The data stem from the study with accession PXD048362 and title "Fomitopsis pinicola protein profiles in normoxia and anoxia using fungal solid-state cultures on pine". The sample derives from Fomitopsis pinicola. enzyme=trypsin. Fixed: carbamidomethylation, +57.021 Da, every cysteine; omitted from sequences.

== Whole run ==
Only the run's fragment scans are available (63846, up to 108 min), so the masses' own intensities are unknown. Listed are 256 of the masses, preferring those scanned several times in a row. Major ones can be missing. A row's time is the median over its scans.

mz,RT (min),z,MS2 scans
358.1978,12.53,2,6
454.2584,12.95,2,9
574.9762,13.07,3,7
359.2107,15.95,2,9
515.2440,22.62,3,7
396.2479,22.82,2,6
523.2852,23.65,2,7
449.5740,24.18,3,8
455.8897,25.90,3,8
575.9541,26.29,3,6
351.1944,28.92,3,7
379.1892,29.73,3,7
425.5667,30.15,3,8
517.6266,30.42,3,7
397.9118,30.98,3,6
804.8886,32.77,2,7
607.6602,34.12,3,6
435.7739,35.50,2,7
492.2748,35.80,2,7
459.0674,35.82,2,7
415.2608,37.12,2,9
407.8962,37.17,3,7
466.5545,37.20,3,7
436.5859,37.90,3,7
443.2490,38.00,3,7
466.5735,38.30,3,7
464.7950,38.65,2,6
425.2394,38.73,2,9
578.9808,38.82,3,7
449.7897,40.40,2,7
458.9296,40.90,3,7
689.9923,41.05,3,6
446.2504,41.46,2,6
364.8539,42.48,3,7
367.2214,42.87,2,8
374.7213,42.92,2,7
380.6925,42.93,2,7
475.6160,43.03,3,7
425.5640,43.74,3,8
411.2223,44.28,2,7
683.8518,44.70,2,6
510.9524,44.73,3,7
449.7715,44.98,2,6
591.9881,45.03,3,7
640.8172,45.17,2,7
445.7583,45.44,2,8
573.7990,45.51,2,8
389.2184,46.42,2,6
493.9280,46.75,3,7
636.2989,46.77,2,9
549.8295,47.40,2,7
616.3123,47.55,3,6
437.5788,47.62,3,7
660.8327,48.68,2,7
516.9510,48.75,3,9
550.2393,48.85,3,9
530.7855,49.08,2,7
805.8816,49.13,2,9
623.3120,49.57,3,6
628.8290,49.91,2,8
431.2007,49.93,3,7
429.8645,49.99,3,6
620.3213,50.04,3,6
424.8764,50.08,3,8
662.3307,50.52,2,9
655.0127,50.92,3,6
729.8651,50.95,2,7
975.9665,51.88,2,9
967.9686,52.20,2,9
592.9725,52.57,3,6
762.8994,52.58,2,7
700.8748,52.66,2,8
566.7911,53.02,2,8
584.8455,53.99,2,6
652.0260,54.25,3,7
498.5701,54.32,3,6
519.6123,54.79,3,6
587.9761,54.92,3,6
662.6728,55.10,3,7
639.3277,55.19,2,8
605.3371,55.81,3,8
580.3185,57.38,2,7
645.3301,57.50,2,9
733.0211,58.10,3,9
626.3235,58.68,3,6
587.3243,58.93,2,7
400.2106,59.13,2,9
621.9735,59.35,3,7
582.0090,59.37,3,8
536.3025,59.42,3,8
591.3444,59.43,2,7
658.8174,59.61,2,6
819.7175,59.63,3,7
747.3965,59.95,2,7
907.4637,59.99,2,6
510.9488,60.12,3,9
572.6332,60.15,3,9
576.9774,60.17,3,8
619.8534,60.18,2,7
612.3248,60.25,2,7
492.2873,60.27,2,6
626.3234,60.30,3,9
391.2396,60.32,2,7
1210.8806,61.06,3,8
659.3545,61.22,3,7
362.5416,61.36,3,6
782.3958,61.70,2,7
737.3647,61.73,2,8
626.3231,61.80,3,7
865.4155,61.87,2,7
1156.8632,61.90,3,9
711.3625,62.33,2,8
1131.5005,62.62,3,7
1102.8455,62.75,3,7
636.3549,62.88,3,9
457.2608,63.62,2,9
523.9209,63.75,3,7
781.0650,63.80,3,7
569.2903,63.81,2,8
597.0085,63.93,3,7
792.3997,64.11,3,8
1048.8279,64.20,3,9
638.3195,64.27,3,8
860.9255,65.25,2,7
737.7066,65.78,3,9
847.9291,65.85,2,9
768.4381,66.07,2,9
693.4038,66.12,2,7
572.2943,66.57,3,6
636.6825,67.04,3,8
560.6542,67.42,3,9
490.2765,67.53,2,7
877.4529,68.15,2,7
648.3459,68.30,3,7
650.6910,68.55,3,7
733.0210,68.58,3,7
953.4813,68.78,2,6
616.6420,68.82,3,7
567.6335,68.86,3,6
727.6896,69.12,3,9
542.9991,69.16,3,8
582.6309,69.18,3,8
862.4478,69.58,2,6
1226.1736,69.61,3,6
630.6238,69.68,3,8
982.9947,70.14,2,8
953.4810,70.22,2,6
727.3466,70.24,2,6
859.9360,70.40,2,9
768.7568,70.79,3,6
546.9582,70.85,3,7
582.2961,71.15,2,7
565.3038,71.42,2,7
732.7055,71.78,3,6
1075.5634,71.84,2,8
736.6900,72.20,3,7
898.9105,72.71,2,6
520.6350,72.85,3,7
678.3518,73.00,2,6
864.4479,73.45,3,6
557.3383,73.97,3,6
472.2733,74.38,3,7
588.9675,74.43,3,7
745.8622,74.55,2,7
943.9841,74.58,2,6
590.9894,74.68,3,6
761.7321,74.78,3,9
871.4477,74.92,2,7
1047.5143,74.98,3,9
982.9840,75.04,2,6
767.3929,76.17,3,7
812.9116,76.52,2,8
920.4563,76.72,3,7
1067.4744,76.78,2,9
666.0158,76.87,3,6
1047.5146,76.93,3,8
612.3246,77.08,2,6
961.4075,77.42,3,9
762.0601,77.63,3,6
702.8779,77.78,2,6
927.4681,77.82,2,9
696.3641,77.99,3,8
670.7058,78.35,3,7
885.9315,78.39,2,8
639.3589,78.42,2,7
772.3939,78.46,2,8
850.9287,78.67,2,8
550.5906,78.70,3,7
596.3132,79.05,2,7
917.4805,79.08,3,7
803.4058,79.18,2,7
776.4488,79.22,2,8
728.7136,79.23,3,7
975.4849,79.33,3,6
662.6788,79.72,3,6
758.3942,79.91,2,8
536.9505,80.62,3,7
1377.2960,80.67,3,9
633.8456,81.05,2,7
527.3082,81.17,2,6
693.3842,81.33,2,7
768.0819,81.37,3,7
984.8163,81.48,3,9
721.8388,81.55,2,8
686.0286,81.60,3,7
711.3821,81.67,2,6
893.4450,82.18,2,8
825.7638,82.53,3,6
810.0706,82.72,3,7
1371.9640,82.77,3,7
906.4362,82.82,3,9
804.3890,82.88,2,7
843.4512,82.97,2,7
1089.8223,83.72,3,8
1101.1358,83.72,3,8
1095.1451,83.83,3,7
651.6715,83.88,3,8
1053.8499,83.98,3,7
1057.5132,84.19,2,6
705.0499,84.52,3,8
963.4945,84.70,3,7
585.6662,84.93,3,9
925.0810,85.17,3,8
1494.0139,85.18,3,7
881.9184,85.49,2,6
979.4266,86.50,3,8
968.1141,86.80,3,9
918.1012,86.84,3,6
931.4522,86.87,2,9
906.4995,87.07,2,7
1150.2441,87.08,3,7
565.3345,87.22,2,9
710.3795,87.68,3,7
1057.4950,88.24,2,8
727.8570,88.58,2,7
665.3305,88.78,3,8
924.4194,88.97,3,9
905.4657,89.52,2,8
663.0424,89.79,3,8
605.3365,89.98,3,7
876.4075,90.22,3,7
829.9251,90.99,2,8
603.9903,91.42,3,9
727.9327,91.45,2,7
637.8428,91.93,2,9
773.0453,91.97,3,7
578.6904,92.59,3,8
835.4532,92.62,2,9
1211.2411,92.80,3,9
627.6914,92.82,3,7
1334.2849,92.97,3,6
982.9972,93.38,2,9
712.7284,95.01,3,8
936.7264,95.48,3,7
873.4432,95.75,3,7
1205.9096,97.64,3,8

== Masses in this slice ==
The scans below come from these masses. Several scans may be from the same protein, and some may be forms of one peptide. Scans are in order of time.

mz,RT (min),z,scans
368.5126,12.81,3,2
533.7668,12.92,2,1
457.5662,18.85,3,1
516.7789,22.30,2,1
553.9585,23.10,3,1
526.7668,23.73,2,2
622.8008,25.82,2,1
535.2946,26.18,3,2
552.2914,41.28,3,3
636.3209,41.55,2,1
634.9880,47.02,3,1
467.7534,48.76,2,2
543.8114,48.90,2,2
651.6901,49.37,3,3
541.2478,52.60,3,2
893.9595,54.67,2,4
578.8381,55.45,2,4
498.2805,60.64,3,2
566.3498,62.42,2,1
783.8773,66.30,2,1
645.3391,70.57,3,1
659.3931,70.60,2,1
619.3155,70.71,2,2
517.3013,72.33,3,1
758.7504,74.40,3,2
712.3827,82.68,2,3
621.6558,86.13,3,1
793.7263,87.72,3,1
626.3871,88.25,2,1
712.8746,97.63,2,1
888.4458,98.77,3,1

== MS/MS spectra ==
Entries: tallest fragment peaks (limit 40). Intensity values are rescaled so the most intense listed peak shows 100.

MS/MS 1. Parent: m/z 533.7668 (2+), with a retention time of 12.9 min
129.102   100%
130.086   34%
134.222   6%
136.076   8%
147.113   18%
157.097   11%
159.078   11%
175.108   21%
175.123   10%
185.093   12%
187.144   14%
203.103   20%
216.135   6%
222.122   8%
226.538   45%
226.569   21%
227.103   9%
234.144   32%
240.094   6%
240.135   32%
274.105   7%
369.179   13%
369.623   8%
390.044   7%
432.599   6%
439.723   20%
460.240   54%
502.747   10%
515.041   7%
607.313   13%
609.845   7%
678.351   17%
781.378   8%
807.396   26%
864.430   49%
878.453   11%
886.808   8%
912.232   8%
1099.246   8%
Proposed sequence: TTGSTEETLK [0.80]
Source protein: 2-oxoglutarate dehydrogenase, mitochondrial (FOMPIDRAFT_130544, S8FDL0, Fomitopsis schrenkii), if the peptide is right
Peak identities:
129.102   100% y1-H2O
130.086   34% y1-NH3
134.222   6% unknown
136.076   8% unknown
147.113   18% y1
157.097   11% unknown
159.078   11% unknown
175.108   21% a2
175.123   10% unknown
185.093   12% b2-H2O
187.144   14% unknown
203.103   20% b2
216.135   6% unknown
222.122   8% unknown
226.538   45% unknown
226.569   21% unknown
227.103   9% unknown
234.144   32% unknown
240.094   6% unknown
240.135   32% unknown
274.105   7% unknown
369.179   13% unknown
369.623   8% unknown
390.044   7% unknown
432.599   6% unknown
439.723   20% unknown
460.240   54% unknown
502.747   10% unknown
515.041   7% unknown
607.313   13% unknown
609.845   7% unknown
678.351   17% unknown
781.378   8% unknown
807.396   26% y7
864.430   49% y8
878.453   11% unknown
886.808   8% unknown
912.232   8% unknown
1099.246   8% unknown

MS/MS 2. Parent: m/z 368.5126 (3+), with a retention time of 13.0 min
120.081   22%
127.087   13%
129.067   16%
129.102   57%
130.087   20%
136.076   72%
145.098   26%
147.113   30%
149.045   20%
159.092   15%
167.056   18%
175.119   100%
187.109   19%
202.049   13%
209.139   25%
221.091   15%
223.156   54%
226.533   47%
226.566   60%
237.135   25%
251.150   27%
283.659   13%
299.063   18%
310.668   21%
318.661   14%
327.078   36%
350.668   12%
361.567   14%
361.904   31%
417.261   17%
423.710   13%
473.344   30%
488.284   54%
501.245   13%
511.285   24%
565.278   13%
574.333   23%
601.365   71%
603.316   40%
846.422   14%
Proposed sequence: AGEGWADGKGR [0.99]
Source protein: Uridylate kinase (FOMPIDRAFT_1119581, S8EB12, Fomitopsis schrenkii)
Peak identities:
120.081   22% unknown
127.087   13% unknown
129.067   16% b2
129.102   57% unknown
130.087   20% unknown
136.076   72% unknown
145.098   26% unknown
147.113   30% unknown
149.045   20% unknown
159.092   15% immonium W
167.056   18% unknown
175.119   100% y1
187.109   19% unknown
202.049   13% unknown
209.139   25% unknown
221.091   15% unknown
223.156   54% unknown
226.533   47% unknown
226.566   60% unknown
237.135   25% unknown
251.150   27% unknown
283.659   13% unknown
299.063   18% unknown
310.668   21% unknown
318.661   14% unknown
327.078   36% unknown
350.668   12% unknown
361.567   14% unknown
361.904   31% unknown
417.261   17% y4
423.710   13% y8^2+
473.344   30% unknown
488.284   54% unknown
501.245   13% unknown
511.285   24% unknown
565.278   13% unknown
574.333   23% unknown
601.365   71% unknown
603.316   40% y6
846.422   14% y8

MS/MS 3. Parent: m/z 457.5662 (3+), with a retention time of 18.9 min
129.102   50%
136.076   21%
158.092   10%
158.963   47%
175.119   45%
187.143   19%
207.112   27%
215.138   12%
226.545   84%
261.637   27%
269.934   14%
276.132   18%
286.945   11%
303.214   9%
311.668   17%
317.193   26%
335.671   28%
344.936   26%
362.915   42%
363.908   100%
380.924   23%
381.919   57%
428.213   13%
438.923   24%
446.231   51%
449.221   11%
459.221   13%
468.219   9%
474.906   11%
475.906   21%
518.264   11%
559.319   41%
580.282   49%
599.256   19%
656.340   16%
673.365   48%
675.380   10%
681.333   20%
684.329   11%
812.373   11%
Proposed sequence: HKSDMVNLEAAR [0.99]
Source protein: Coatomer subunit gamma (FOMPIDRAFT_1115899, S8EGN7, Fomitopsis schrenkii)
Peak identities:
129.102   50% unknown
136.076   21% unknown
158.092   10% y1-NH3
158.963   47% unknown
175.119   45% y1
187.143   19% unknown
207.112   27% unknown
215.138   12% unknown
226.545   84% unknown
261.637   27% unknown
269.934   14% unknown
276.132   18% unknown
286.945   11% unknown
303.214   9% unknown
311.668   17% unknown
317.193   26% y3
335.671   28% unknown
344.936   26% unknown
362.915   42% unknown
363.908   100% unknown
380.924   23% unknown
381.919   57% unknown
428.213   13% internal-NLEA
438.923   24% unknown
446.231   51% y4
449.221   11% unknown
459.221   13% unknown
468.219   9% b4
474.906   11% unknown
475.906   21% unknown
518.264   11% unknown
559.319   41% y5
580.282   49% unknown
599.256   19% b5
656.340   16% y6-NH3
673.365   48% y6
675.380   10% unknown
681.333   20% unknown
684.329   11% unknown
812.373   11% b7

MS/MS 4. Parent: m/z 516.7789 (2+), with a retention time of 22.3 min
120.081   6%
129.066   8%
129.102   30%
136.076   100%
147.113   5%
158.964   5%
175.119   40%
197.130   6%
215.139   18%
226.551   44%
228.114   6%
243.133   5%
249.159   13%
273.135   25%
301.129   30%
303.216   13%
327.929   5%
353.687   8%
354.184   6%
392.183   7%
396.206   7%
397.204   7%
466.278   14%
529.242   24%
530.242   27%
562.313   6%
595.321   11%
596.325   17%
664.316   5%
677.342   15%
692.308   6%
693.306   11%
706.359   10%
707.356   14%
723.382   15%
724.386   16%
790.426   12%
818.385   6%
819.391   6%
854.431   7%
Proposed sequence: EIIDVCKR [0.99]
Source protein: 2-oxoglutarate dehydrogenase, mitochondrial (FOMPIDRAFT_130544, S8FDL0, Fomitopsis schrenkii)
Peak identities:
120.081   6% unknown
129.066   8% unknown
129.102   30% unknown
136.076   100% unknown
147.113   5% unknown
158.964   5% unknown
175.119   40% y1
197.130   6% unknown
215.139   18% a2
226.551   44% unknown
228.114   6% unknown
243.133   5% b2
249.159   13% unknown
273.135   25% unknown
301.129   30% unknown
303.216   13% y2
327.929   5% unknown
353.687   8% unknown
354.184   6% unknown
392.183   7% unknown
396.206   7% unknown
397.204   7% unknown
466.278   14% unknown
529.242   24% unknown
530.242   27% unknown
562.313   6% y4
595.321   11% unknown
596.325   17% unknown
664.316   5% unknown
677.342   15% y5
692.308   6% unknown
693.306   11% unknown
706.359   10% unknown
707.356   14% unknown
723.382   15% unknown
724.386   16% unknown
790.426   12% y6
818.385   6% unknown
819.391   6% unknown
854.431   7% unknown
Probably mixed in: HYIDYEQEYKR [z=3] - 301.129 -> b2, 466.278 -> y3, 529.242 -> b4, 595.321 -> y4, 692.308 -> b5, 723.382 -> y5

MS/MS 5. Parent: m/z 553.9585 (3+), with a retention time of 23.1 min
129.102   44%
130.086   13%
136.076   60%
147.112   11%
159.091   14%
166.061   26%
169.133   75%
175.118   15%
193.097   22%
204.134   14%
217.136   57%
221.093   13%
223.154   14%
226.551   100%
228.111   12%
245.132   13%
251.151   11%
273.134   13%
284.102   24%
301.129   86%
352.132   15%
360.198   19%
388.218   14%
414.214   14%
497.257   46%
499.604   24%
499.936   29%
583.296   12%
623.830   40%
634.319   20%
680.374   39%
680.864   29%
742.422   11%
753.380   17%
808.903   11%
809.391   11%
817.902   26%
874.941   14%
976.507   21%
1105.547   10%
Proposed sequence: YHLGANYVRPTPSGK [0.99]
Source protein: 2-oxoglutarate dehydrogenase, mitochondrial (FOMPIDRAFT_130544, S8FDL0, Fomitopsis schrenkii)
Peak identities:
129.102   44% y1-H2O
130.086   13% y1-NH3
136.076   60% immonium Y
147.112   11% y1
159.091   14% unknown
166.061   26% unknown
169.133   75% unknown
175.118   15% unknown
193.097   22% unknown
204.134   14% y2
217.136   57% unknown
221.093   13% unknown
223.154   14% unknown
226.551   100% unknown
228.111   12% unknown
245.132   13% y5^2+
251.151   11% unknown
273.134   13% a2
284.102   24% unknown
301.129   86% b2
352.132   15% unknown
360.198   19% unknown
388.218   14% y4
414.214   14% b3
497.257   46% unknown
499.604   24% y14^3+
499.936   29% y14^3+ iso1
583.296   12% unknown
623.830   40% y12^2+
634.319   20% unknown
680.374   39% y13^2+
680.864   29% unknown
742.422   11% y7
753.380   17% unknown
808.903   11% unknown
809.391   11% unknown
817.902   26% unknown
874.941   14% unknown
976.507   21% unknown
1105.547   10% unknown

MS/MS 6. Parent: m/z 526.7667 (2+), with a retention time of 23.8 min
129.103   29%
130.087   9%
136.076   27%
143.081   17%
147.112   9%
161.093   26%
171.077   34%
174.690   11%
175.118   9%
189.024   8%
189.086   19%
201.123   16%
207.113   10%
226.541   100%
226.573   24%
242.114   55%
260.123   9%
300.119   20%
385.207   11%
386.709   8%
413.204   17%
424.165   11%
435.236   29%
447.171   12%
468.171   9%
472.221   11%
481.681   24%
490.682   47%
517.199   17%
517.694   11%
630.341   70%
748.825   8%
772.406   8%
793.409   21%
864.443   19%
Proposed sequence: STAYPSDIAK [0.90]
Source protein: 2-oxoglutarate dehydrogenase, mitochondrial (FOMPIDRAFT_130544, S8FDL0, Fomitopsis schrenkii)
Peak identities:
129.103   29% y1-H2O
130.087   9% y1-NH3
136.076   27% immonium Y
143.081   17% unknown
147.112   9% y1
161.093   26% a2
171.077   34% b2-H2O
174.690   11% unknown
175.118   9% unknown
189.024   8% unknown
189.086   19% b2
201.123   16% y2-NH3
207.113   10% unknown
226.541   100% unknown
226.573   24% unknown
242.114   55% b3-H2O
260.123   9% b3
300.119   20% internal-PSD
385.207   11% unknown
386.709   8% unknown
413.204   17% internal-PSDI
424.165   11% unknown
435.236   29% unknown
447.171   12% unknown
468.171   9% unknown
472.221   11% unknown
481.681   24% unknown
490.682   47% unknown
517.199   17% unknown
517.694   11% unknown
630.341   70% y6
748.825   8% unknown
772.406   8% unknown
793.409   21% y7
864.443   19% y8

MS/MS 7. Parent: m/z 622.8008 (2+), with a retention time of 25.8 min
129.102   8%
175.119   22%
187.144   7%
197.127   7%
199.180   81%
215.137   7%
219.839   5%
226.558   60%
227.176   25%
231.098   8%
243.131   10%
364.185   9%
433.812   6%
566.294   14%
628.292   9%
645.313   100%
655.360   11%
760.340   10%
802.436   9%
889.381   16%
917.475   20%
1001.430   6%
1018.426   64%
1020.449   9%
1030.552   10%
Proposed sequence: IIEEDPNMQR [0.99]
Source protein: Coatomer subunit gamma (FOMPIDRAFT_1115899, S8EGN7, Fomitopsis schrenkii)
Peak identities:
129.102   8% unknown
175.119   22% y1
187.144   7% unknown
197.127   7% unknown
199.180   81% a2
215.137   7% internal-IE-CO
219.839   5% unknown
226.558   60% unknown
227.176   25% b2
231.098   8% unknown
243.131   10% internal-IE
364.185   9% unknown
433.812   6% unknown
566.294   14% unknown
628.292   9% y5-NH3
645.313   100% y5
655.360   11% unknown
760.340   10% y6
802.436   9% unknown
889.381   16% y7
917.475   20% unknown
1001.430   6% unknown
1018.426   64% y8
1020.449   9% unknown
1030.552   10% unknown

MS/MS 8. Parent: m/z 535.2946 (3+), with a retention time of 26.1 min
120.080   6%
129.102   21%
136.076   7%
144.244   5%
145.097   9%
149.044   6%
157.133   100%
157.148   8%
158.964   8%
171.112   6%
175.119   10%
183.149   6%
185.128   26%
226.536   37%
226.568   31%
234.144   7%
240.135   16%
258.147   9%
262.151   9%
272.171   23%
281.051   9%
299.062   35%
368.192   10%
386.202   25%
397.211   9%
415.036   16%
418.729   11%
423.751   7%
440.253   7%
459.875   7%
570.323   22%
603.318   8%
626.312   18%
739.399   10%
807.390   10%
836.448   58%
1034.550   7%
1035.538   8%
Proposed sequence: AIEKQPTPLTQYSK [0.99]
Source protein: 2-oxoglutarate dehydrogenase, mitochondrial (FOMPIDRAFT_130544, S8FDL0, Fomitopsis schrenkii)
Peak identities:
120.080   6% unknown
129.102   21% y1-H2O
136.076   7% immonium Y
144.244   5% unknown
145.097   9% unknown
149.044   6% unknown
157.133   100% a2
157.148   8% unknown
158.964   8% unknown
171.112   6% unknown
175.119   10% unknown
183.149   6% unknown
185.128   26% b2
226.536   37% unknown
226.568   31% unknown
234.144   7% y2
240.135   16% internal-EK-H2O
258.147   9% internal-EK
262.151   9% unknown
272.171   23% unknown
281.051   9% unknown
299.062   35% unknown
368.192   10% internal-EKQ-H2O
386.202   25% internal-EKQ
397.211   9% y3
415.036   16% unknown
418.729   11% y7^2+
423.751   7% unknown
440.253   7% internal-PLTQ
459.875   7% unknown
570.323   22% b5
603.318   8% unknown
626.312   18% y5
739.399   10% y6
807.390   10% unknown
836.448   58% y7
1034.550   7% y9
1035.538   8% unknown

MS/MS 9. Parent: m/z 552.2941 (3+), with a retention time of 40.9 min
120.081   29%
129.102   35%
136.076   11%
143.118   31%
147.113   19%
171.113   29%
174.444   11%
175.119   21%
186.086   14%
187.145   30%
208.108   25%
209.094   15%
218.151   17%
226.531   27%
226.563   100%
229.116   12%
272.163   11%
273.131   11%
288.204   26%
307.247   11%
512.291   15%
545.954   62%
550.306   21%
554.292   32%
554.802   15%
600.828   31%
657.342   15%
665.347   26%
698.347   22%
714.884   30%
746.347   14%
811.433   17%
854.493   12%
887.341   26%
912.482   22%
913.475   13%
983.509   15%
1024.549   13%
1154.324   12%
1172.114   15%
Proposed sequence: VATIDATATIGEVHEK [0.98]
Source protein: Uridylate kinase (FOMPIDRAFT_1119581, S8EB12, Fomitopsis schrenkii)
Peak identities:
120.081   29% unknown
129.102   35% y1-H2O
136.076   11% unknown
143.118   31% a2
147.113   19% y1
171.113   29% b2
174.444   11% unknown
175.119   21% unknown
186.086   14% unknown
187.145   30% unknown
208.108   25% unknown
209.094   15% unknown
218.151   17% unknown
226.531   27% unknown
226.563   100% unknown
229.116   12% unknown
272.163   11% b3
273.131   11% unknown
288.204   26% unknown
307.247   11% unknown
512.291   15% y4
545.954   62% unknown
550.306   21% unknown
554.292   32% unknown
554.802   15% unknown
600.828   31% unknown
657.342   15% unknown
665.347   26% unknown
698.347   22% y6
714.884   30% unknown
746.347   14% unknown
811.433   17% y7
854.493   12% unknown
887.341   26% unknown
912.482   22% y8
913.475   13% unknown
983.509   15% y9
1024.549   13% unknown
1154.324   12% unknown
1172.114   15% unknown

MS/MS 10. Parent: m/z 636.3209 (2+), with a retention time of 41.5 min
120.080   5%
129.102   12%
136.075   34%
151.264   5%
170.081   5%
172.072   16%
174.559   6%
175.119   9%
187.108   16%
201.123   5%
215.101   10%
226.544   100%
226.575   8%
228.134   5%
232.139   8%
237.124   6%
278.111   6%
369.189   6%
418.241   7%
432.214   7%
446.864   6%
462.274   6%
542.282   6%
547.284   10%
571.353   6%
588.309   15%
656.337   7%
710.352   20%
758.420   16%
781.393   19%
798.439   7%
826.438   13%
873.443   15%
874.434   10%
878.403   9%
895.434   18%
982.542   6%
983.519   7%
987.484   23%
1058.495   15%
Proposed sequence: GNINDGINELGR [0.99]
Source protein: BHLH domain-containing protein (FOMPIDRAFT_1134046, S8EYB1, Fomitopsis schrenkii)
Peak identities:
120.080   5% unknown
129.102   12% unknown
136.075   34% unknown
151.264   5% unknown
170.081   5% unknown
172.072   16% b2
174.559   6% unknown
175.119   9% y1
187.108   16% unknown
201.123   5% unknown
215.101   10% unknown
226.544   100% unknown
226.575   8% unknown
228.134   5% unknown
232.139   8% y2
237.124   6% unknown
278.111   6% unknown
369.189   6% unknown
418.241   7% unknown
432.214   7% unknown
446.864   6% unknown
462.274   6% unknown
542.282   6% unknown
547.284   10% unknown
571.353   6% unknown
588.309   15% y5
656.337   7% unknown
710.352   20% unknown
758.420   16% y7
781.393   19% unknown
798.439   7% unknown
826.438   13% unknown
873.443   15% y8
874.434   10% unknown
878.403   9% unknown
895.434   18% unknown
982.542   6% unknown
983.519   7% unknown
987.484   23% y9
1058.495   15% unknown

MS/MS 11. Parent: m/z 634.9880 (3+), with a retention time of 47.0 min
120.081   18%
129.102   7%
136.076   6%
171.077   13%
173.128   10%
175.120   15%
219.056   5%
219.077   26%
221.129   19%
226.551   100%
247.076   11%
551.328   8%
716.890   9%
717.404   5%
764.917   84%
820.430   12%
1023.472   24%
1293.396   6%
Proposed sequence: DMQPNSEVIYRPNAIR [0.90]
Source protein: Coatomer subunit gamma (FOMPIDRAFT_1115899, S8EGN7, Fomitopsis schrenkii)
Peak identities:
120.081   18% unknown
129.102   7% unknown
136.076   6% immonium Y
171.077   13% unknown
173.128   10% unknown
175.120   15% y1
219.056   5% unknown
219.077   26% a2
221.129   19% unknown
226.551   100% unknown
247.076   11% b2
551.328   8% y9^2+
716.890   9% unknown
717.404   5% unknown
764.917   84% y13^2+
820.430   12% y14-NH3^2+
1023.472   24% unknown
1293.396   6% unknown

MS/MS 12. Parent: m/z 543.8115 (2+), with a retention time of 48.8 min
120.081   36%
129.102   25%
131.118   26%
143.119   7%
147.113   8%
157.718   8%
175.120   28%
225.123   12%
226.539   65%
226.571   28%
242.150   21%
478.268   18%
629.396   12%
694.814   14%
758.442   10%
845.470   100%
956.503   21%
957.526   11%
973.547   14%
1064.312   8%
Proposed sequence: IQSELEVLR [0.99]
Source protein: BHLH domain-containing protein (FOMPIDRAFT_1134046, S8EYB1, Fomitopsis schrenkii)
Peak identities:
120.081   36% unknown
129.102   25% unknown
131.118   26% unknown
143.119   7% unknown
147.113   8% unknown
157.718   8% unknown
175.120   28% y1
225.123   12% b2-NH3
226.539   65% unknown
226.571   28% unknown
242.150   21% b2
478.268   18% y8-H2O^2+
629.396   12% y5
694.814   14% unknown
758.442   10% y6
845.470   100% y7
956.503   21% y8-NH3
957.526   11% unknown
973.547   14% y8
1064.312   8% unknown

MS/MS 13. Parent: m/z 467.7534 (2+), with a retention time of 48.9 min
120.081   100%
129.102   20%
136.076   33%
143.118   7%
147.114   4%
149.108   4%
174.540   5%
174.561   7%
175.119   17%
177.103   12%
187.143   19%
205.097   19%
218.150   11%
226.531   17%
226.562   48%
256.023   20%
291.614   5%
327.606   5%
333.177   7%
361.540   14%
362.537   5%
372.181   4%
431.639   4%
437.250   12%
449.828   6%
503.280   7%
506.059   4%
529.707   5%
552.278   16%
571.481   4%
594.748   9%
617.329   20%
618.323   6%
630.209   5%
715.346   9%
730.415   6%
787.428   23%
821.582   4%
Proposed sequence: FGLNGLDAK [0.99]
Source protein: Coatomer subunit gamma (FOMPIDRAFT_1115899, S8EGN7, Fomitopsis schrenkii)
Peak identities:
120.081   100% immonium F
129.102   20% y1-H2O
136.076   33% unknown
143.118   7% unknown
147.114   4% y1
149.108   4% unknown
174.540   5% unknown
174.561   7% unknown
175.119   17% unknown
177.103   12% a2
187.143   19% unknown
205.097   19% b2
218.150   11% y2
226.531   17% unknown
226.562   48% unknown
256.023   20% unknown
291.614   5% unknown
327.606   5% unknown
333.177   7% y3
361.540   14% unknown
362.537   5% unknown
372.181   4% unknown
431.639   4% unknown
437.250   12% unknown
449.828   6% unknown
503.280   7% y5
506.059   4% unknown
529.707   5% unknown
552.278   16% unknown
571.481   4% unknown
594.748   9% unknown
617.329   20% y6
618.323   6% unknown
630.209   5% unknown
715.346   9% unknown
730.415   6% y7
787.428   23% y8
821.582   4% unknown

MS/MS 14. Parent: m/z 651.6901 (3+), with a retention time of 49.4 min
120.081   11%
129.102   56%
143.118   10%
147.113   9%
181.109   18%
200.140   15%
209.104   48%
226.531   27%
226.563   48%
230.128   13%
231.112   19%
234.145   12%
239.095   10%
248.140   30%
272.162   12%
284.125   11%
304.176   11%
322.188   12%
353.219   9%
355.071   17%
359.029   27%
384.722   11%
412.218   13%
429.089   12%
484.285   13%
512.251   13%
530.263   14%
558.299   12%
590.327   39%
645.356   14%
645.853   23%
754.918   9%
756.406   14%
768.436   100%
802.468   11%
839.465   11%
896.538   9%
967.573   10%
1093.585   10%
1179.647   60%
Proposed sequence: KPAPLGYTNDKGHNTLVK [0.60]
Source protein: Protein MON2 homolog (DAEQUDRAFT_470892, A0A165MYG0, Daedalea quercina), if the peptide is right
Peak identities:
120.081   11% unknown
129.102   56% y1-H2O
143.118   10% unknown
147.113   9% y1
181.109   18% unknown
200.140   15% unknown
209.104   48% unknown
226.531   27% unknown
226.563   48% unknown
230.128   13% unknown
231.112   19% unknown
234.145   12% unknown
239.095   10% unknown
248.140   30% unknown
272.162   12% unknown
284.125   11% unknown
304.176   11% unknown
322.188   12% unknown
353.219   9% unknown
355.071   17% unknown
359.029   27% unknown
384.722   11% y7^2+
412.218   13% unknown
429.089   12% unknown
484.285   13% unknown
512.251   13% unknown
530.263   14% unknown
558.299   12% unknown
590.327   39% unknown
645.356   14% unknown
645.853   23% unknown
754.918   9% unknown
756.406   14% unknown
768.436   100% y7
802.468   11% unknown
839.465   11% unknown
896.538   9% y8
967.573   10% unknown
1093.585   10% unknown
1179.647   60% unknown

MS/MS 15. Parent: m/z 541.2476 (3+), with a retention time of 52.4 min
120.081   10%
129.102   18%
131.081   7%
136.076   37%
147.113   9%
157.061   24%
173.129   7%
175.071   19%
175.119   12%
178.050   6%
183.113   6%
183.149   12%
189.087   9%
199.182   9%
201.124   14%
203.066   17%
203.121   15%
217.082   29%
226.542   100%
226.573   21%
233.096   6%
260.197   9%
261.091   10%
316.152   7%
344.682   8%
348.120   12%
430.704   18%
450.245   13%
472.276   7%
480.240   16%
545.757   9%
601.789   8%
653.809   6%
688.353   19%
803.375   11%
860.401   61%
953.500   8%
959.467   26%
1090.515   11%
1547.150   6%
Proposed sequence: SDLSEMVGDTHFQR [0.99]
Source protein: 2-oxoglutarate dehydrogenase, mitochondrial (FOMPIDRAFT_130544, S8FDL0, Fomitopsis schrenkii)
Peak identities:
120.081   10% immonium F
129.102   18% unknown
131.081   7% unknown
136.076   37% unknown
147.113   9% unknown
157.061   24% unknown
173.129   7% unknown
175.071   19% a2
175.119   12% y1
178.050   6% unknown
183.113   6% unknown
183.149   12% unknown
189.087   9% unknown
199.182   9% unknown
201.124   14% unknown
203.066   17% b2
203.121   15% unknown
217.082   29% unknown
226.542   100% unknown
226.573   21% unknown
233.096   6% unknown
260.197   9% unknown
261.091   10% unknown
316.152   7% b3
344.682   8% y5^2+
348.120   12% internal-SEM
430.704   18% y7^2+
450.245   13% y3
472.276   7% unknown
480.240   16% y8^2+
545.757   9% y9^2+
601.789   8% unknown
653.809   6% unknown
688.353   19% y5
803.375   11% y6
860.401   61% y7
953.500   8% unknown
959.467   26% y8
1090.515   11% y9
1547.150   6% unknown

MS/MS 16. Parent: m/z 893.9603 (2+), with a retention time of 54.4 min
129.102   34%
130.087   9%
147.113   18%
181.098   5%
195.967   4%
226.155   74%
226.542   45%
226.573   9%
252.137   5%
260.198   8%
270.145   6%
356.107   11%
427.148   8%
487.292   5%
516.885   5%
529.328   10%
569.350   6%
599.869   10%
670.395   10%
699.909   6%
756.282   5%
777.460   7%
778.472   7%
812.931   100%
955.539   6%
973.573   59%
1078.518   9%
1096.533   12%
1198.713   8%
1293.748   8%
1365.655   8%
Proposed sequence: not identified

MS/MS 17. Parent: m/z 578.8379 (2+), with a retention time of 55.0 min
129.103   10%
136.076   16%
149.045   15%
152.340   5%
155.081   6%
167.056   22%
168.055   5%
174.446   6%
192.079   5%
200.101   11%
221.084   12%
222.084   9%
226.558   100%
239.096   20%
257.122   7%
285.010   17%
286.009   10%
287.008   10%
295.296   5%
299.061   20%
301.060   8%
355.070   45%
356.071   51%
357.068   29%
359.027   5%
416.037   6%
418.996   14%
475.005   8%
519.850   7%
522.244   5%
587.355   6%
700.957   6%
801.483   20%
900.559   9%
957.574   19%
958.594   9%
Proposed sequence: AQGVTLELAVR [0.90]
Source protein: Coatomer subunit gamma (FOMPIDRAFT_1115899, S8EGN7, Fomitopsis schrenkii)
Peak identities:
129.103   10% unknown
136.076   16% unknown
149.045   15% unknown
152.340   5% unknown
155.081   6% unknown
167.056   22% unknown
168.055   5% unknown
174.446   6% unknown
192.079   5% unknown
200.101   11% b2
221.084   12% unknown
222.084   9% unknown
226.558   100% unknown
239.096   20% unknown
257.122   7% b3
285.010   17% unknown
286.009   10% unknown
287.008   10% unknown
295.296   5% unknown
299.061   20% unknown
301.060   8% unknown
355.070   45% unknown
356.071   51% unknown
357.068   29% unknown
359.027   5% unknown
416.037   6% unknown
418.996   14% unknown
475.005   8% unknown
519.850   7% unknown
522.244   5% unknown
587.355   6% y5
700.957   6% unknown
801.483   20% y7
900.559   9% y8
957.574   19% y9
958.594   9% unknown

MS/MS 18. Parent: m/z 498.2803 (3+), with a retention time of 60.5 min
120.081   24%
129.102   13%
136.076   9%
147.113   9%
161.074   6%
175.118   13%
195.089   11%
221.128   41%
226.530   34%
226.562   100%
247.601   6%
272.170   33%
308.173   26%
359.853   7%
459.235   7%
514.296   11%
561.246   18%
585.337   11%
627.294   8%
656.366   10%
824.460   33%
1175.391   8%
Proposed sequence: TFLGHLPAAALEPR [0.90]
Source protein: Histone chaperone RTT106/FACT complex subunit SPT16-like middle domain-containing protein (FOMPIDRAFT_157932, S8DKW7, Fomitopsis schrenkii)
Peak identities:
120.081   24% immonium F
129.102   13% unknown
136.076   9% unknown
147.113   9% unknown
161.074   6% unknown
175.118   13% y1
195.089   11% unknown
221.128   41% a2
226.530   34% unknown
226.562   100% unknown
247.601   6% unknown
272.170   33% y2
308.173   26% unknown
359.853   7% unknown
459.235   7% unknown
514.296   11% y4
561.246   18% unknown
585.337   11% y5
627.294   8% unknown
656.366   10% y6
824.460   33% y8
1175.391   8% unknown

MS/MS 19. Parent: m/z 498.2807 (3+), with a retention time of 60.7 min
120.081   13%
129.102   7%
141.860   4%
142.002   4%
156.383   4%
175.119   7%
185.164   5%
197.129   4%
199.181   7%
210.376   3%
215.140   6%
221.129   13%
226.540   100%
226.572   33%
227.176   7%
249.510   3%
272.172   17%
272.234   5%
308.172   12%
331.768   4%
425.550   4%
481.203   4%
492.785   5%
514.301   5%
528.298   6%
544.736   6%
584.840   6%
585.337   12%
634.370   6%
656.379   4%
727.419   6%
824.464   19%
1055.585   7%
Same precursor as scan 18 and at about the same time. The peaks in common include that scan's y1, y2, y4, y5, y6 and y8.
Proposed sequence: TFLGHLPAAALEPR [0.95]
Source protein: Histone chaperone RTT106/FACT complex subunit SPT16-like middle domain-containing protein (FOMPIDRAFT_157932, S8DKW7, Fomitopsis schrenkii)
Peak identities:
120.081   13% immonium F
129.102   7% unknown
141.860   4% unknown
142.002   4% unknown
156.383   4% unknown
175.119   7% y1
185.164   5% unknown
197.129   4% unknown
199.181   7% unknown
210.376   3% unknown
215.140   6% unknown
221.129   13% a2
226.540   100% unknown
226.572   33% unknown
227.176   7% unknown
249.510   3% unknown
272.172   17% y2
272.234   5% unknown
308.172   12% internal-LGH
331.768   4% unknown
425.550   4% unknown
481.203   4% unknown
492.785   5% unknown
514.301   5% y4
528.298   6% unknown
544.736   6% unknown
584.840   6% unknown
585.337   12% y5
634.370   6% unknown
656.379   4% y6
727.419   6% y7
824.464   19% y8
1055.585   7% unknown

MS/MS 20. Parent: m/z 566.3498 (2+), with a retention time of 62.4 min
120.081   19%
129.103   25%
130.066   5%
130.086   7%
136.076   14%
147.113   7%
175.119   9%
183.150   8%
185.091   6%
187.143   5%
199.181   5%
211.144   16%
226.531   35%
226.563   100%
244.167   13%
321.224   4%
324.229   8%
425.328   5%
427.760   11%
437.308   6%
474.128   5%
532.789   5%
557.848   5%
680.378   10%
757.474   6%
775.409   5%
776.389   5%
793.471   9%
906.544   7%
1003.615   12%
Proposed sequence: KPLIIFWSK [0.99]
Source protein: 2-oxoglutarate dehydrogenase, mitochondrial (FOMPIDRAFT_130544, S8FDL0, Fomitopsis schrenkii)
Peak identities:
120.081   19% immonium F
129.103   25% y1-H2O
130.066   5% unknown
130.086   7% y1-NH3
136.076   14% unknown
147.113   7% y1
175.119   9% unknown
183.150   8% unknown
185.091   6% unknown
187.143   5% unknown
199.181   5% unknown
211.144   16% unknown
226.531   35% unknown
226.563   100% unknown
244.167   13% unknown
321.224   4% b3-H2O
324.229   8% unknown
425.328   5% unknown
427.760   11% unknown
437.308   6% unknown
474.128   5% unknown
532.789   5% unknown
557.848   5% unknown
680.378   10% y5
757.474   6% unknown
775.409   5% unknown
776.389   5% unknown
793.471   9% y6
906.544   7% y7
1003.615   12% y8

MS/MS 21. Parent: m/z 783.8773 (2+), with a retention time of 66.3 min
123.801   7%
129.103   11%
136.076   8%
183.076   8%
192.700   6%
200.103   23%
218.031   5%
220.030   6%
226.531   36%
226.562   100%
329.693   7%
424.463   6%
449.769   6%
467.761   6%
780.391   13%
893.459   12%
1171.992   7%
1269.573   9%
Proposed sequence: AQVDEMLFGQDSVK [0.60]
Source protein: DUF1295-domain-containing protein (FOMPIDRAFT_73734, S8FH14, Fomitopsis schrenkii), if the peptide is right
Peak identities:
123.801   7% unknown
129.103   11% y1-H2O
136.076   8% unknown
183.076   8% b2-NH3
192.700   6% unknown
200.103   23% b2
218.031   5% unknown
220.030   6% unknown
226.531   36% unknown
226.562   100% unknown
329.693   7% unknown
424.463   6% unknown
449.769   6% unknown
467.761   6% unknown
780.391   13% y7
893.459   12% y8
1171.992   7% unknown
1269.573   9% unknown

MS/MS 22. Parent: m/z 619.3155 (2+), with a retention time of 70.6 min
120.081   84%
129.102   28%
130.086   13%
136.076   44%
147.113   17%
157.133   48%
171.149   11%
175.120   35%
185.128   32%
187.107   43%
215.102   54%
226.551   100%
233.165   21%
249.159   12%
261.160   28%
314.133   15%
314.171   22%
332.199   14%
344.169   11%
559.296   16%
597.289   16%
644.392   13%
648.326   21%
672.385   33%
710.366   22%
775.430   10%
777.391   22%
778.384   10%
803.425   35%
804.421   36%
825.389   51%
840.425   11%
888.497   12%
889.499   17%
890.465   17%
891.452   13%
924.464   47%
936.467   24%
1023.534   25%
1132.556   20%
Proposed sequence: DVVVDIVCYR [0.99]
Source protein: 2-oxoglutarate dehydrogenase, mitochondrial (FOMPIDRAFT_130544, S8FDL0, Fomitopsis schrenkii)
Peak identities:
120.081   84% unknown
129.102   28% unknown
130.086   13% unknown
136.076   44% immonium Y
147.113   17% unknown
157.133   48% unknown
171.149   11% unknown
175.120   35% y1
185.128   32% unknown
187.107   43% a2
215.102   54% b2
226.551   100% unknown
233.165   21% unknown
249.159   12% unknown
261.160   28% unknown
314.133   15% unknown
314.171   22% b3
332.199   14% unknown
344.169   11% unknown
559.296   16% unknown
597.289   16% y4
644.392   13% unknown
648.326   21% unknown
672.385   33% unknown
710.366   22% y5
775.430   10% unknown
777.391   22% unknown
778.384   10% unknown
803.425   35% unknown
804.421   36% unknown
825.389   51% y6
840.425   11% unknown
888.497   12% unknown
889.499   17% unknown
890.465   17% unknown
891.452   13% unknown
924.464   47% y7
936.467   24% unknown
1023.534   25% y8
1132.556   20% unknown
Probably mixed in: ARPAYLMLPTDLAYEK [z=3] - 147.113 -> y1, 559.296 -> b5, 672.385 -> b6, 803.425 -> b7, 936.467 -> y8

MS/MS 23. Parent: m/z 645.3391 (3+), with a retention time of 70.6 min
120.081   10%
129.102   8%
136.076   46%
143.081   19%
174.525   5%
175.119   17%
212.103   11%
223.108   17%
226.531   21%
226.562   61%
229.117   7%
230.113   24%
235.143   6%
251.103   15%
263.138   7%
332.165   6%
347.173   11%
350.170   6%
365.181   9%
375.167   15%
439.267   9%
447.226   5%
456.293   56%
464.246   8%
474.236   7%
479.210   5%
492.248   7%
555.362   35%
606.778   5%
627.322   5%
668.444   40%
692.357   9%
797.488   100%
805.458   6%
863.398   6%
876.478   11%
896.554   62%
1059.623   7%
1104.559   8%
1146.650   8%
Proposed sequence: SGAGTTLKNPMALCMLIR [0.90]
Source protein: Coatomer subunit gamma (FOMPIDRAFT_1115899, S8EGN7, Fomitopsis schrenkii)
Peak identities:
120.081   10% unknown
129.102   8% unknown
136.076   46% unknown
143.081   19% unknown
174.525   5% unknown
175.119   17% y1
212.103   11% unknown
223.108   17% unknown
226.531   21% unknown
226.562   61% unknown
229.117   7% unknown
230.113   24% unknown
235.143   6% unknown
251.103   15% unknown
263.138   7% unknown
332.165   6% unknown
347.173   11% unknown
350.170   6% unknown
365.181   9% unknown
375.167   15% unknown
439.267   9% unknown
447.226   5% unknown
456.293   56% unknown
464.246   8% b10^2+
474.236   7% unknown
479.210   5% unknown
492.248   7% unknown
555.362   35% unknown
606.778   5% unknown
627.322   5% unknown
668.444   40% unknown
692.357   9% y5
797.488   100% unknown
805.458   6% unknown
863.398   6% unknown
876.478   11% y7
896.554   62% unknown
1059.623   7% unknown
1104.559   8% y9
1146.650   8% unknown
Probably mixed in: AASYVELVPLAR [z=2] - 143.081 -> b2, 230.113 -> b3, 456.293 -> y4, 492.248 -> b5, 555.362 -> y5, 668.444 -> y6, 797.488 -> y7, 896.554 -> y8, 1059.623 -> y9, 1146.650 -> y10

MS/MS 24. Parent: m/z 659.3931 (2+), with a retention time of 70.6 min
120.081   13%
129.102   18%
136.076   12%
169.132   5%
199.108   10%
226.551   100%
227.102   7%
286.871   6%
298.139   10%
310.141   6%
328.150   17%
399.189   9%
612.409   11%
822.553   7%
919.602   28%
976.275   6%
Proposed sequence: TPEAPPIPLAALK [0.90]
Source protein: Histone chaperone RTT106/FACT complex subunit SPT16-like middle domain-containing protein (FOMPIDRAFT_157932, S8DKW7, Fomitopsis schrenkii)
Peak identities:
120.081   13% unknown
129.102   18% y1-H2O
136.076   12% unknown
169.132   5% unknown
199.108   10% b2
226.551   100% unknown
227.102   7% unknown
286.871   6% unknown
298.139   10% internal-PEA
310.141   6% b3-H2O
328.150   17% b3
399.189   9% b4
612.409   11% y6
822.553   7% y8
919.602   28% y9
976.275   6% unknown

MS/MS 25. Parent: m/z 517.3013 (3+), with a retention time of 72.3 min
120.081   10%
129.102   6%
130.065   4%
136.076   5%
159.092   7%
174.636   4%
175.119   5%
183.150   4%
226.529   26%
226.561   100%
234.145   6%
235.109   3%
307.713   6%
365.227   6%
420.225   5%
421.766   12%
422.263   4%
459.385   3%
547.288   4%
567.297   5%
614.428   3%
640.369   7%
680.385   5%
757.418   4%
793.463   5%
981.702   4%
Proposed sequence: DFRKPLIIFWSK [0.99]
Source protein: 2-oxoglutarate dehydrogenase, mitochondrial (FOMPIDRAFT_130544, S8FDL0, Fomitopsis schrenkii)
Peak identities:
120.081   10% immonium F
129.102   6% y1-H2O
130.065   4% unknown
136.076   5% unknown
159.092   7% immonium W
174.636   4% unknown
175.119   5% unknown
183.150   4% unknown
226.529   26% unknown
226.561   100% unknown
234.145   6% y2
235.109   3% a2
307.713   6% unknown
365.227   6% unknown
420.225   5% y3
421.766   12% unknown
422.263   4% unknown
459.385   3% unknown
547.288   4% b4
567.297   5% y4
614.428   3% unknown
640.369   7% unknown
680.385   5% y5
757.418   4% unknown
793.463   5% y6
981.702   4% unknown

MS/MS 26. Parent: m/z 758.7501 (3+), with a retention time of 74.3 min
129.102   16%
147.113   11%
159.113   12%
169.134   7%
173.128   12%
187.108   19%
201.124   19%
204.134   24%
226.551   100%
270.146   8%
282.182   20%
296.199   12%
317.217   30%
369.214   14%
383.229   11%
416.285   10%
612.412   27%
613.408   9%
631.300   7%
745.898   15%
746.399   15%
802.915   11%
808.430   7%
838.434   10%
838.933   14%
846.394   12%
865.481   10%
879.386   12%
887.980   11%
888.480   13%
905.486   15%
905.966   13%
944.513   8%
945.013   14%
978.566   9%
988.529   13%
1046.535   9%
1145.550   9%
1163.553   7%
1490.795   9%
Proposed sequence: VSLSLVANPSHLEAEDPVVLGK [0.99]
Source protein: 2-oxoglutarate dehydrogenase, mitochondrial (FOMPIDRAFT_130544, S8FDL0, Fomitopsis schrenkii)
Peak identities:
129.102   16% y1-H2O
147.113   11% y1
159.113   12% y3^2+
169.134   7% unknown
173.128   12% unknown
187.108   19% b2
201.124   19% unknown
204.134   24% y2
226.551   100% unknown
270.146   8% unknown
282.182   20% b3-H2O
296.199   12% internal-PVV
317.217   30% y3
369.214   14% b4-H2O
383.229   11% unknown
416.285   10% y4
612.412   27% y6
613.408   9% unknown
631.300   7% unknown
745.898   15% y14^2+
746.399   15% y14^2+ iso1
802.915   11% y15^2+
808.430   7% unknown
838.434   10% y16^2+
838.933   14% y16^2+ iso1
846.394   12% unknown
865.481   10% unknown
879.386   12% unknown
887.980   11% y17^2+
888.480   13% y17^2+ iso1
905.486   15% unknown
905.966   13% unknown
944.513   8% y18^2+
945.013   14% y18^2+ iso1
978.566   9% unknown
988.529   13% unknown
1046.535   9% unknown
1145.550   9% unknown
1163.553   7% unknown
1490.795   9% y14

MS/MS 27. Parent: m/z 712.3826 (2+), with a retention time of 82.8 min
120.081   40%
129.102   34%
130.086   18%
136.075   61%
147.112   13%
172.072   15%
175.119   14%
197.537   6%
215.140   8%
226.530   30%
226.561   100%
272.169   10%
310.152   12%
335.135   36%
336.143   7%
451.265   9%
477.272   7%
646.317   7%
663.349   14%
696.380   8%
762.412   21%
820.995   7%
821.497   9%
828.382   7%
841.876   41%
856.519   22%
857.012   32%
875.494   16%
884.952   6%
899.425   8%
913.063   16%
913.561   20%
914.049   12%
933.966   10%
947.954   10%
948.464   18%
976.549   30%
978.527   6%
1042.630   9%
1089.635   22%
Proposed sequence: NGYLTIVPDYLR [0.99]
Source protein: Dienelactone hydrolase domain-containing protein (FOMPIDRAFT_1023529, S8FHW2, Fomitopsis schrenkii)
Peak identities:
120.081   40% unknown
129.102   34% unknown
130.086   18% unknown
136.075   61% immonium Y
147.112   13% unknown
172.072   15% b2
175.119   14% y1
197.537   6% unknown
215.140   8% unknown
226.530   30% unknown
226.561   100% unknown
272.169   10% unknown
310.152   12% unknown
335.135   36% b3
336.143   7% unknown
451.265   9% y3
477.272   7% unknown
646.317   7% y5-NH3
663.349   14% y5
696.380   8% unknown
762.412   21% y6
820.995   7% unknown
821.497   9% unknown
828.382   7% unknown
841.876   41% unknown
856.519   22% unknown
857.012   32% unknown
875.494   16% y7
884.952   6% unknown
899.425   8% unknown
913.063   16% unknown
913.561   20% unknown
914.049   12% unknown
933.966   10% unknown
947.954   10% unknown
948.464   18% unknown
976.549   30% y8
978.527   6% unknown
1042.630   9% unknown
1089.635   22% y9

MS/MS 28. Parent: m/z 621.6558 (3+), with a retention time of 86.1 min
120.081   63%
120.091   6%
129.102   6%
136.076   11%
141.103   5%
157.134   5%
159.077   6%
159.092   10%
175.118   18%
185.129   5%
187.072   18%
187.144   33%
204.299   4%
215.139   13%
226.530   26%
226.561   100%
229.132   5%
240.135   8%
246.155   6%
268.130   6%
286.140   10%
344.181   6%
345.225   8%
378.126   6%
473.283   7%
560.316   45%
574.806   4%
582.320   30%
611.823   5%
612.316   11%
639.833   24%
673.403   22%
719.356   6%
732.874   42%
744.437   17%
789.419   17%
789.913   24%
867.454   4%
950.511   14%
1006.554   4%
Proposed sequence: EGVLWDGRPAEFFALR [0.99]
Source protein: Histone chaperone RTT106/FACT complex subunit SPT16-like middle domain-containing protein (FOMPIDRAFT_157932, S8DKW7, Fomitopsis schrenkii)
Peak identities:
120.081   63% immonium F
120.091   6% unknown
129.102   6% unknown
136.076   11% unknown
141.103   5% unknown
157.134   5% unknown
159.077   6% a2
159.092   10% immonium W
175.118   18% y1
185.129   5% unknown
187.072   18% b2
187.144   33% unknown
204.299   4% unknown
215.139   13% unknown
226.530   26% unknown
226.561   100% unknown
229.132   5% unknown
240.135   8% unknown
246.155   6% unknown
268.130   6% b3-H2O
286.140   10% b3
344.181   6% unknown
345.225   8% unknown
378.126   6% unknown
473.283   7% unknown
560.316   45% unknown
574.806   4% unknown
582.320   30% y10^2+
611.823   5% unknown
612.316   11% unknown
639.833   24% y11^2+
673.403   22% unknown
719.356   6% unknown
732.874   42% y12^2+
744.437   17% unknown
789.419   17% y13^2+
789.913   24% unknown
867.454   4% y15^2+
950.511   14% y8
1006.554   4% unknown

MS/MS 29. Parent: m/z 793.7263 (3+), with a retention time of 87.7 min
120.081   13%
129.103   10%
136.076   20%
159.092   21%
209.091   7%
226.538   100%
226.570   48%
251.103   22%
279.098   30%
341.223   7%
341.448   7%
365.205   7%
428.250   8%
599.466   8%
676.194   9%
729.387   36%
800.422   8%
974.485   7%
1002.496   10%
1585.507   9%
Proposed sequence: DYVPTSKEWLSASWPGFPSPK [0.60]
Source protein: 2-oxoglutarate dehydrogenase, mitochondrial (FOMPIDRAFT_130544, S8FDL0, Fomitopsis schrenkii), if the peptide is right
Peak identities:
120.081   13% immonium F
129.103   10% y1-H2O
136.076   20% immonium Y
159.092   21% immonium W
209.091   7% unknown
226.538   100% unknown
226.570   48% unknown
251.103   22% a2
279.098   30% b2
341.223   7% unknown
341.448   7% unknown
365.205   7% y7^2+
428.250   8% y4
599.466   8% unknown
676.194   9% unknown
729.387   36% y7
800.422   8% unknown
974.485   7% unknown
1002.496   10% y9
1585.507   9% unknown

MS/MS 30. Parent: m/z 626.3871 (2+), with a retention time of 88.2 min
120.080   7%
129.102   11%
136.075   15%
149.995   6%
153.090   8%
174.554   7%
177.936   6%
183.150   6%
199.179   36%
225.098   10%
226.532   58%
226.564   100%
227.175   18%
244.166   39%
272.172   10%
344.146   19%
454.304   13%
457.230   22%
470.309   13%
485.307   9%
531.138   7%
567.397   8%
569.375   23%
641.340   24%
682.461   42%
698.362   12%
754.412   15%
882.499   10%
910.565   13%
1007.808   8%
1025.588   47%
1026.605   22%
Proposed sequence: ILDDILVVVPR [0.99]
Source protein: Protein MON2 homolog (DAEQUDRAFT_470892, A0A165MYG0, Daedalea quercina)
Peak identities:
120.080   7% unknown
129.102   11% unknown
136.075   15% unknown
149.995   6% unknown
153.090   8% unknown
174.554   7% unknown
177.936   6% unknown
183.150   6% unknown
199.179   36% a2
225.098   10% unknown
226.532   58% unknown
226.564   100% unknown
227.175   18% b2
244.166   39% unknown
272.172   10% y2
344.146   19% internal-LDD
454.304   13% unknown
457.230   22% b4
470.309   13% y4
485.307   9% unknown
531.138   7% unknown
567.397   8% unknown
569.375   23% y5
641.340   24% unknown
682.461   42% y6
698.362   12% unknown
754.412   15% unknown
882.499   10% unknown
910.565   13% y8
1007.808   8% unknown
1025.588   47% y9
1026.605   22% unknown

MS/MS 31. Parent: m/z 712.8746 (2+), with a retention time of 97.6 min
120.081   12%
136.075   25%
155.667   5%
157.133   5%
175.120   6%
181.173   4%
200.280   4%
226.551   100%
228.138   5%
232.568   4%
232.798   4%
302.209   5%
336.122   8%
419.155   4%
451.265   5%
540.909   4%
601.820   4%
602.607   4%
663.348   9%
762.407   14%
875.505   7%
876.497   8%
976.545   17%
Compared with scan 27, the neutral mass is about 0.98 Da heavier. The peaks in common include scan 27's y1, y3, y7 and y8. Moved by the same mass: that scan's b3 to 336.122.
Proposed sequence: N[Deamidated]GYLTIVPDYLR [0.95]
Source protein: Dienelactone hydrolase domain-containing protein (FOMPIDRAFT_1023529, S8FHW2, Fomitopsis schrenkii)
Peak identities:
120.081   12% unknown
136.075   25% immonium Y
155.667   5% unknown
157.133   5% unknown
175.120   6% y1
181.173   4% unknown
200.280   4% unknown
226.551   100% unknown
228.138   5% unknown
232.568   4% unknown
232.798   4% unknown
302.209   5% unknown
336.122   8% b3
419.155   4% unknown
451.265   5% y3
540.909   4% unknown
601.820   4% unknown
602.607   4% unknown
663.348   9% b6
762.407   14% b7
875.505   7% y7
876.497   8% unknown
976.545   17% y8

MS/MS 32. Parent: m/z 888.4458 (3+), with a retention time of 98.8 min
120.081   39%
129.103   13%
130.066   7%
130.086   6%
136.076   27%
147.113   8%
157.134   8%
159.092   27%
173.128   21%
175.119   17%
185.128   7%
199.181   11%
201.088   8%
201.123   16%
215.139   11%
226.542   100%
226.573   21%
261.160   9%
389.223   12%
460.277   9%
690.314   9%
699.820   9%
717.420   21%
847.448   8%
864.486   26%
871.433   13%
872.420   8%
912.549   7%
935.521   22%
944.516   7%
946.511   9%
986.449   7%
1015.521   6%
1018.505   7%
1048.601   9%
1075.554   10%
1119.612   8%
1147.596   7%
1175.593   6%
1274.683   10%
Proposed sequence: TVEEGQNIDWATAEALAFGSLALEK [0.90]
Source protein: 2-oxoglutarate dehydrogenase, mitochondrial (FOMPIDRAFT_130544, S8FDL0, Fomitopsis schrenkii)
Peak identities:
120.081   39% immonium F
129.103   13% y1-H2O
130.066   7% y2-NH3^2+
130.086   6% y1-NH3
136.076   27% unknown
147.113   8% y1
157.134   8% internal-AL-CO
159.092   27% immonium W
173.128   21% a2
175.119   17% unknown
185.128   7% internal-AL
199.181   11% unknown
201.088   8% internal-AE
201.123   16% b2
215.139   11% unknown
226.542   100% unknown
226.573   21% unknown
261.160   9% unknown
389.223   12% unknown
460.277   9% y4
690.314   9% unknown
699.820   9% unknown
717.420   21% y7
847.448   8% y8-NH3
864.486   26% y8
871.433   13% b8
872.420   8% unknown
912.549   7% unknown
935.521   22% y9
944.516   7% unknown
946.511   9% unknown
986.449   7% b9
1015.521   6% unknown
1018.505   7% unknown
1048.601   9% y10
1075.554   10% unknown
1119.612   8% unknown
1147.596   7% unknown
1175.593   6% unknown
1274.683   10% unknown

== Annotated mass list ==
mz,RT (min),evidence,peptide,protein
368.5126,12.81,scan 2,AGEGWADGKGR,Uridylate kinase (S8EB12)
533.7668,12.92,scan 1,TTGSTEETLK (uncertain),"2-oxoglutarate dehydrogenase, mitochondrial (S8FDL0), if the peptide is right"
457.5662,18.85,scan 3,HKSDMVNLEAAR,Coatomer subunit gamma (S8EGN7)
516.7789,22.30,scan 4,EIIDVCKR,"2-oxoglutarate dehydrogenase, mitochondrial (S8FDL0)"
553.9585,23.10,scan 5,YHLGANYVRPTPSGK,"2-oxoglutarate dehydrogenase, mitochondrial (S8FDL0)"
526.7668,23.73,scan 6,STAYPSDIAK,"2-oxoglutarate dehydrogenase, mitochondrial (S8FDL0)"
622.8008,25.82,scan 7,IIEEDPNMQR,Coatomer subunit gamma (S8EGN7)
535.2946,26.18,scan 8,AIEKQPTPLTQYSK,"2-oxoglutarate dehydrogenase, mitochondrial (S8FDL0)"
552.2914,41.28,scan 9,VATIDATATIGEVHEK,Uridylate kinase (S8EB12)
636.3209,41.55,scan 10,GNINDGINELGR,BHLH domain-containing protein (S8EYB1)
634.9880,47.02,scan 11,DMQPNSEVIYRPNAIR,Coatomer subunit gamma (S8EGN7)
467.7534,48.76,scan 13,FGLNGLDAK,Coatomer subunit gamma (S8EGN7)
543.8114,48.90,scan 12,IQSELEVLR,BHLH domain-containing protein (S8EYB1)
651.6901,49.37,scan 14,KPAPLGYTNDKGHNTLVK (uncertain),"Protein MON2 homolog (A0A165MYG0), if the peptide is right"
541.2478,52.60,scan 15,SDLSEMVGDTHFQR,"2-oxoglutarate dehydrogenase, mitochondrial (S8FDL0)"
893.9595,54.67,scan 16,unknown,-
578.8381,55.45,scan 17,AQGVTLELAVR,Coatomer subunit gamma (S8EGN7)
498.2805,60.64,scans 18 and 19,TFLGHLPAAALEPR,Histone chaperone RTT106/FACT complex subunit SPT16-like middle domain-containing protein (S8DKW7)
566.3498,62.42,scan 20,KPLIIFWSK,"2-oxoglutarate dehydrogenase, mitochondrial (S8FDL0)"
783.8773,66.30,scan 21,AQVDEMLFGQDSVK (uncertain),"DUF1295-domain-containing protein (S8FH14), if the peptide is right"
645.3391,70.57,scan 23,SGAGTTLKNPMALCMLIR,Coatomer subunit gamma (S8EGN7)
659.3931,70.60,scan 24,TPEAPPIPLAALK,Histone chaperone RTT106/FACT complex subunit SPT16-like middle domain-containing protein (S8DKW7)
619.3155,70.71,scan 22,DVVVDIVCYR,"2-oxoglutarate dehydrogenase, mitochondrial (S8FDL0)"
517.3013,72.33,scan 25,DFRKPLIIFWSK,"2-oxoglutarate dehydrogenase, mitochondrial (S8FDL0)"
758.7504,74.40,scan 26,VSLSLVANPSHLEAEDPVVLGK,"2-oxoglutarate dehydrogenase, mitochondrial (S8FDL0)"
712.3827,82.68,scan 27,NGYLTIVPDYLR,Dienelactone hydrolase domain-containing protein (S8FHW2)
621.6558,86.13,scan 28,EGVLWDGRPAEFFALR,Histone chaperone RTT106/FACT complex subunit SPT16-like middle domain-containing protein (S8DKW7)
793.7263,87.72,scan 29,DYVPTSKEWLSASWPGFPSPK (uncertain),"2-oxoglutarate dehydrogenase, mitochondrial (S8FDL0), if the peptide is right"
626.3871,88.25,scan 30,ILDDILVVVPR,Protein MON2 homolog (A0A165MYG0)
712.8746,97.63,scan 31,N[Deamidated]GYLTIVPDYLR,Dienelactone hydrolase domain-containing protein (S8FHW2)
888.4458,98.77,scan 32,TVEEGQNIDWATAEALAFGSLALEK,"2-oxoglutarate dehydrogenase, mitochondrial (S8FDL0)"

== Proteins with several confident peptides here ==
- Scans 2 and 9: 2 peptides of Uridylate kinase (FOMPIDRAFT_1119581, S8EB12, Fomitopsis schrenkii). These scans cover residues 99-109 and 190-205 of its 224 residues.
- Scans 3, 7, 11, 13, 17 and 23: 6 peptides of Coatomer subunit gamma (FOMPIDRAFT_1115899, S8EGN7, Fomitopsis schrenkii). These scans cover residues 107-122, 253-270, 275-284, 296-307, 533-541 and 899-909 of its 925 residues.
- Scans 4, 5, 6, 8, 15, 20, 22, 25, 26 and 32: 10 peptides of 2-oxoglutarate dehydrogenase, mitochondrial (FOMPIDRAFT_130544, S8FDL0, Fomitopsis schrenkii). These scans cover residues 191-198, 335-349, 351-372, 443-452, 486-495, 515-528, 630-654, 831-842 and 852-865 of its 1003 residues. Scans 1 and 29 may belong here too.
- Scans 10 and 12: 2 peptides of BHLH domain-containing protein (FOMPIDRAFT_1134046, S8EYB1, Fomitopsis schrenkii). These scans cover residues 23-34 and 105-113 of its 200 residues.
- Scans 18, 19, 24 and 28: 3 peptides of Histone chaperone RTT106/FACT complex subunit SPT16-like middle domain-containing protein (FOMPIDRAFT_157932, S8DKW7, Fomitopsis schrenkii). These scans cover residues 376-388, 473-486 and 517-532 of its 766 residues.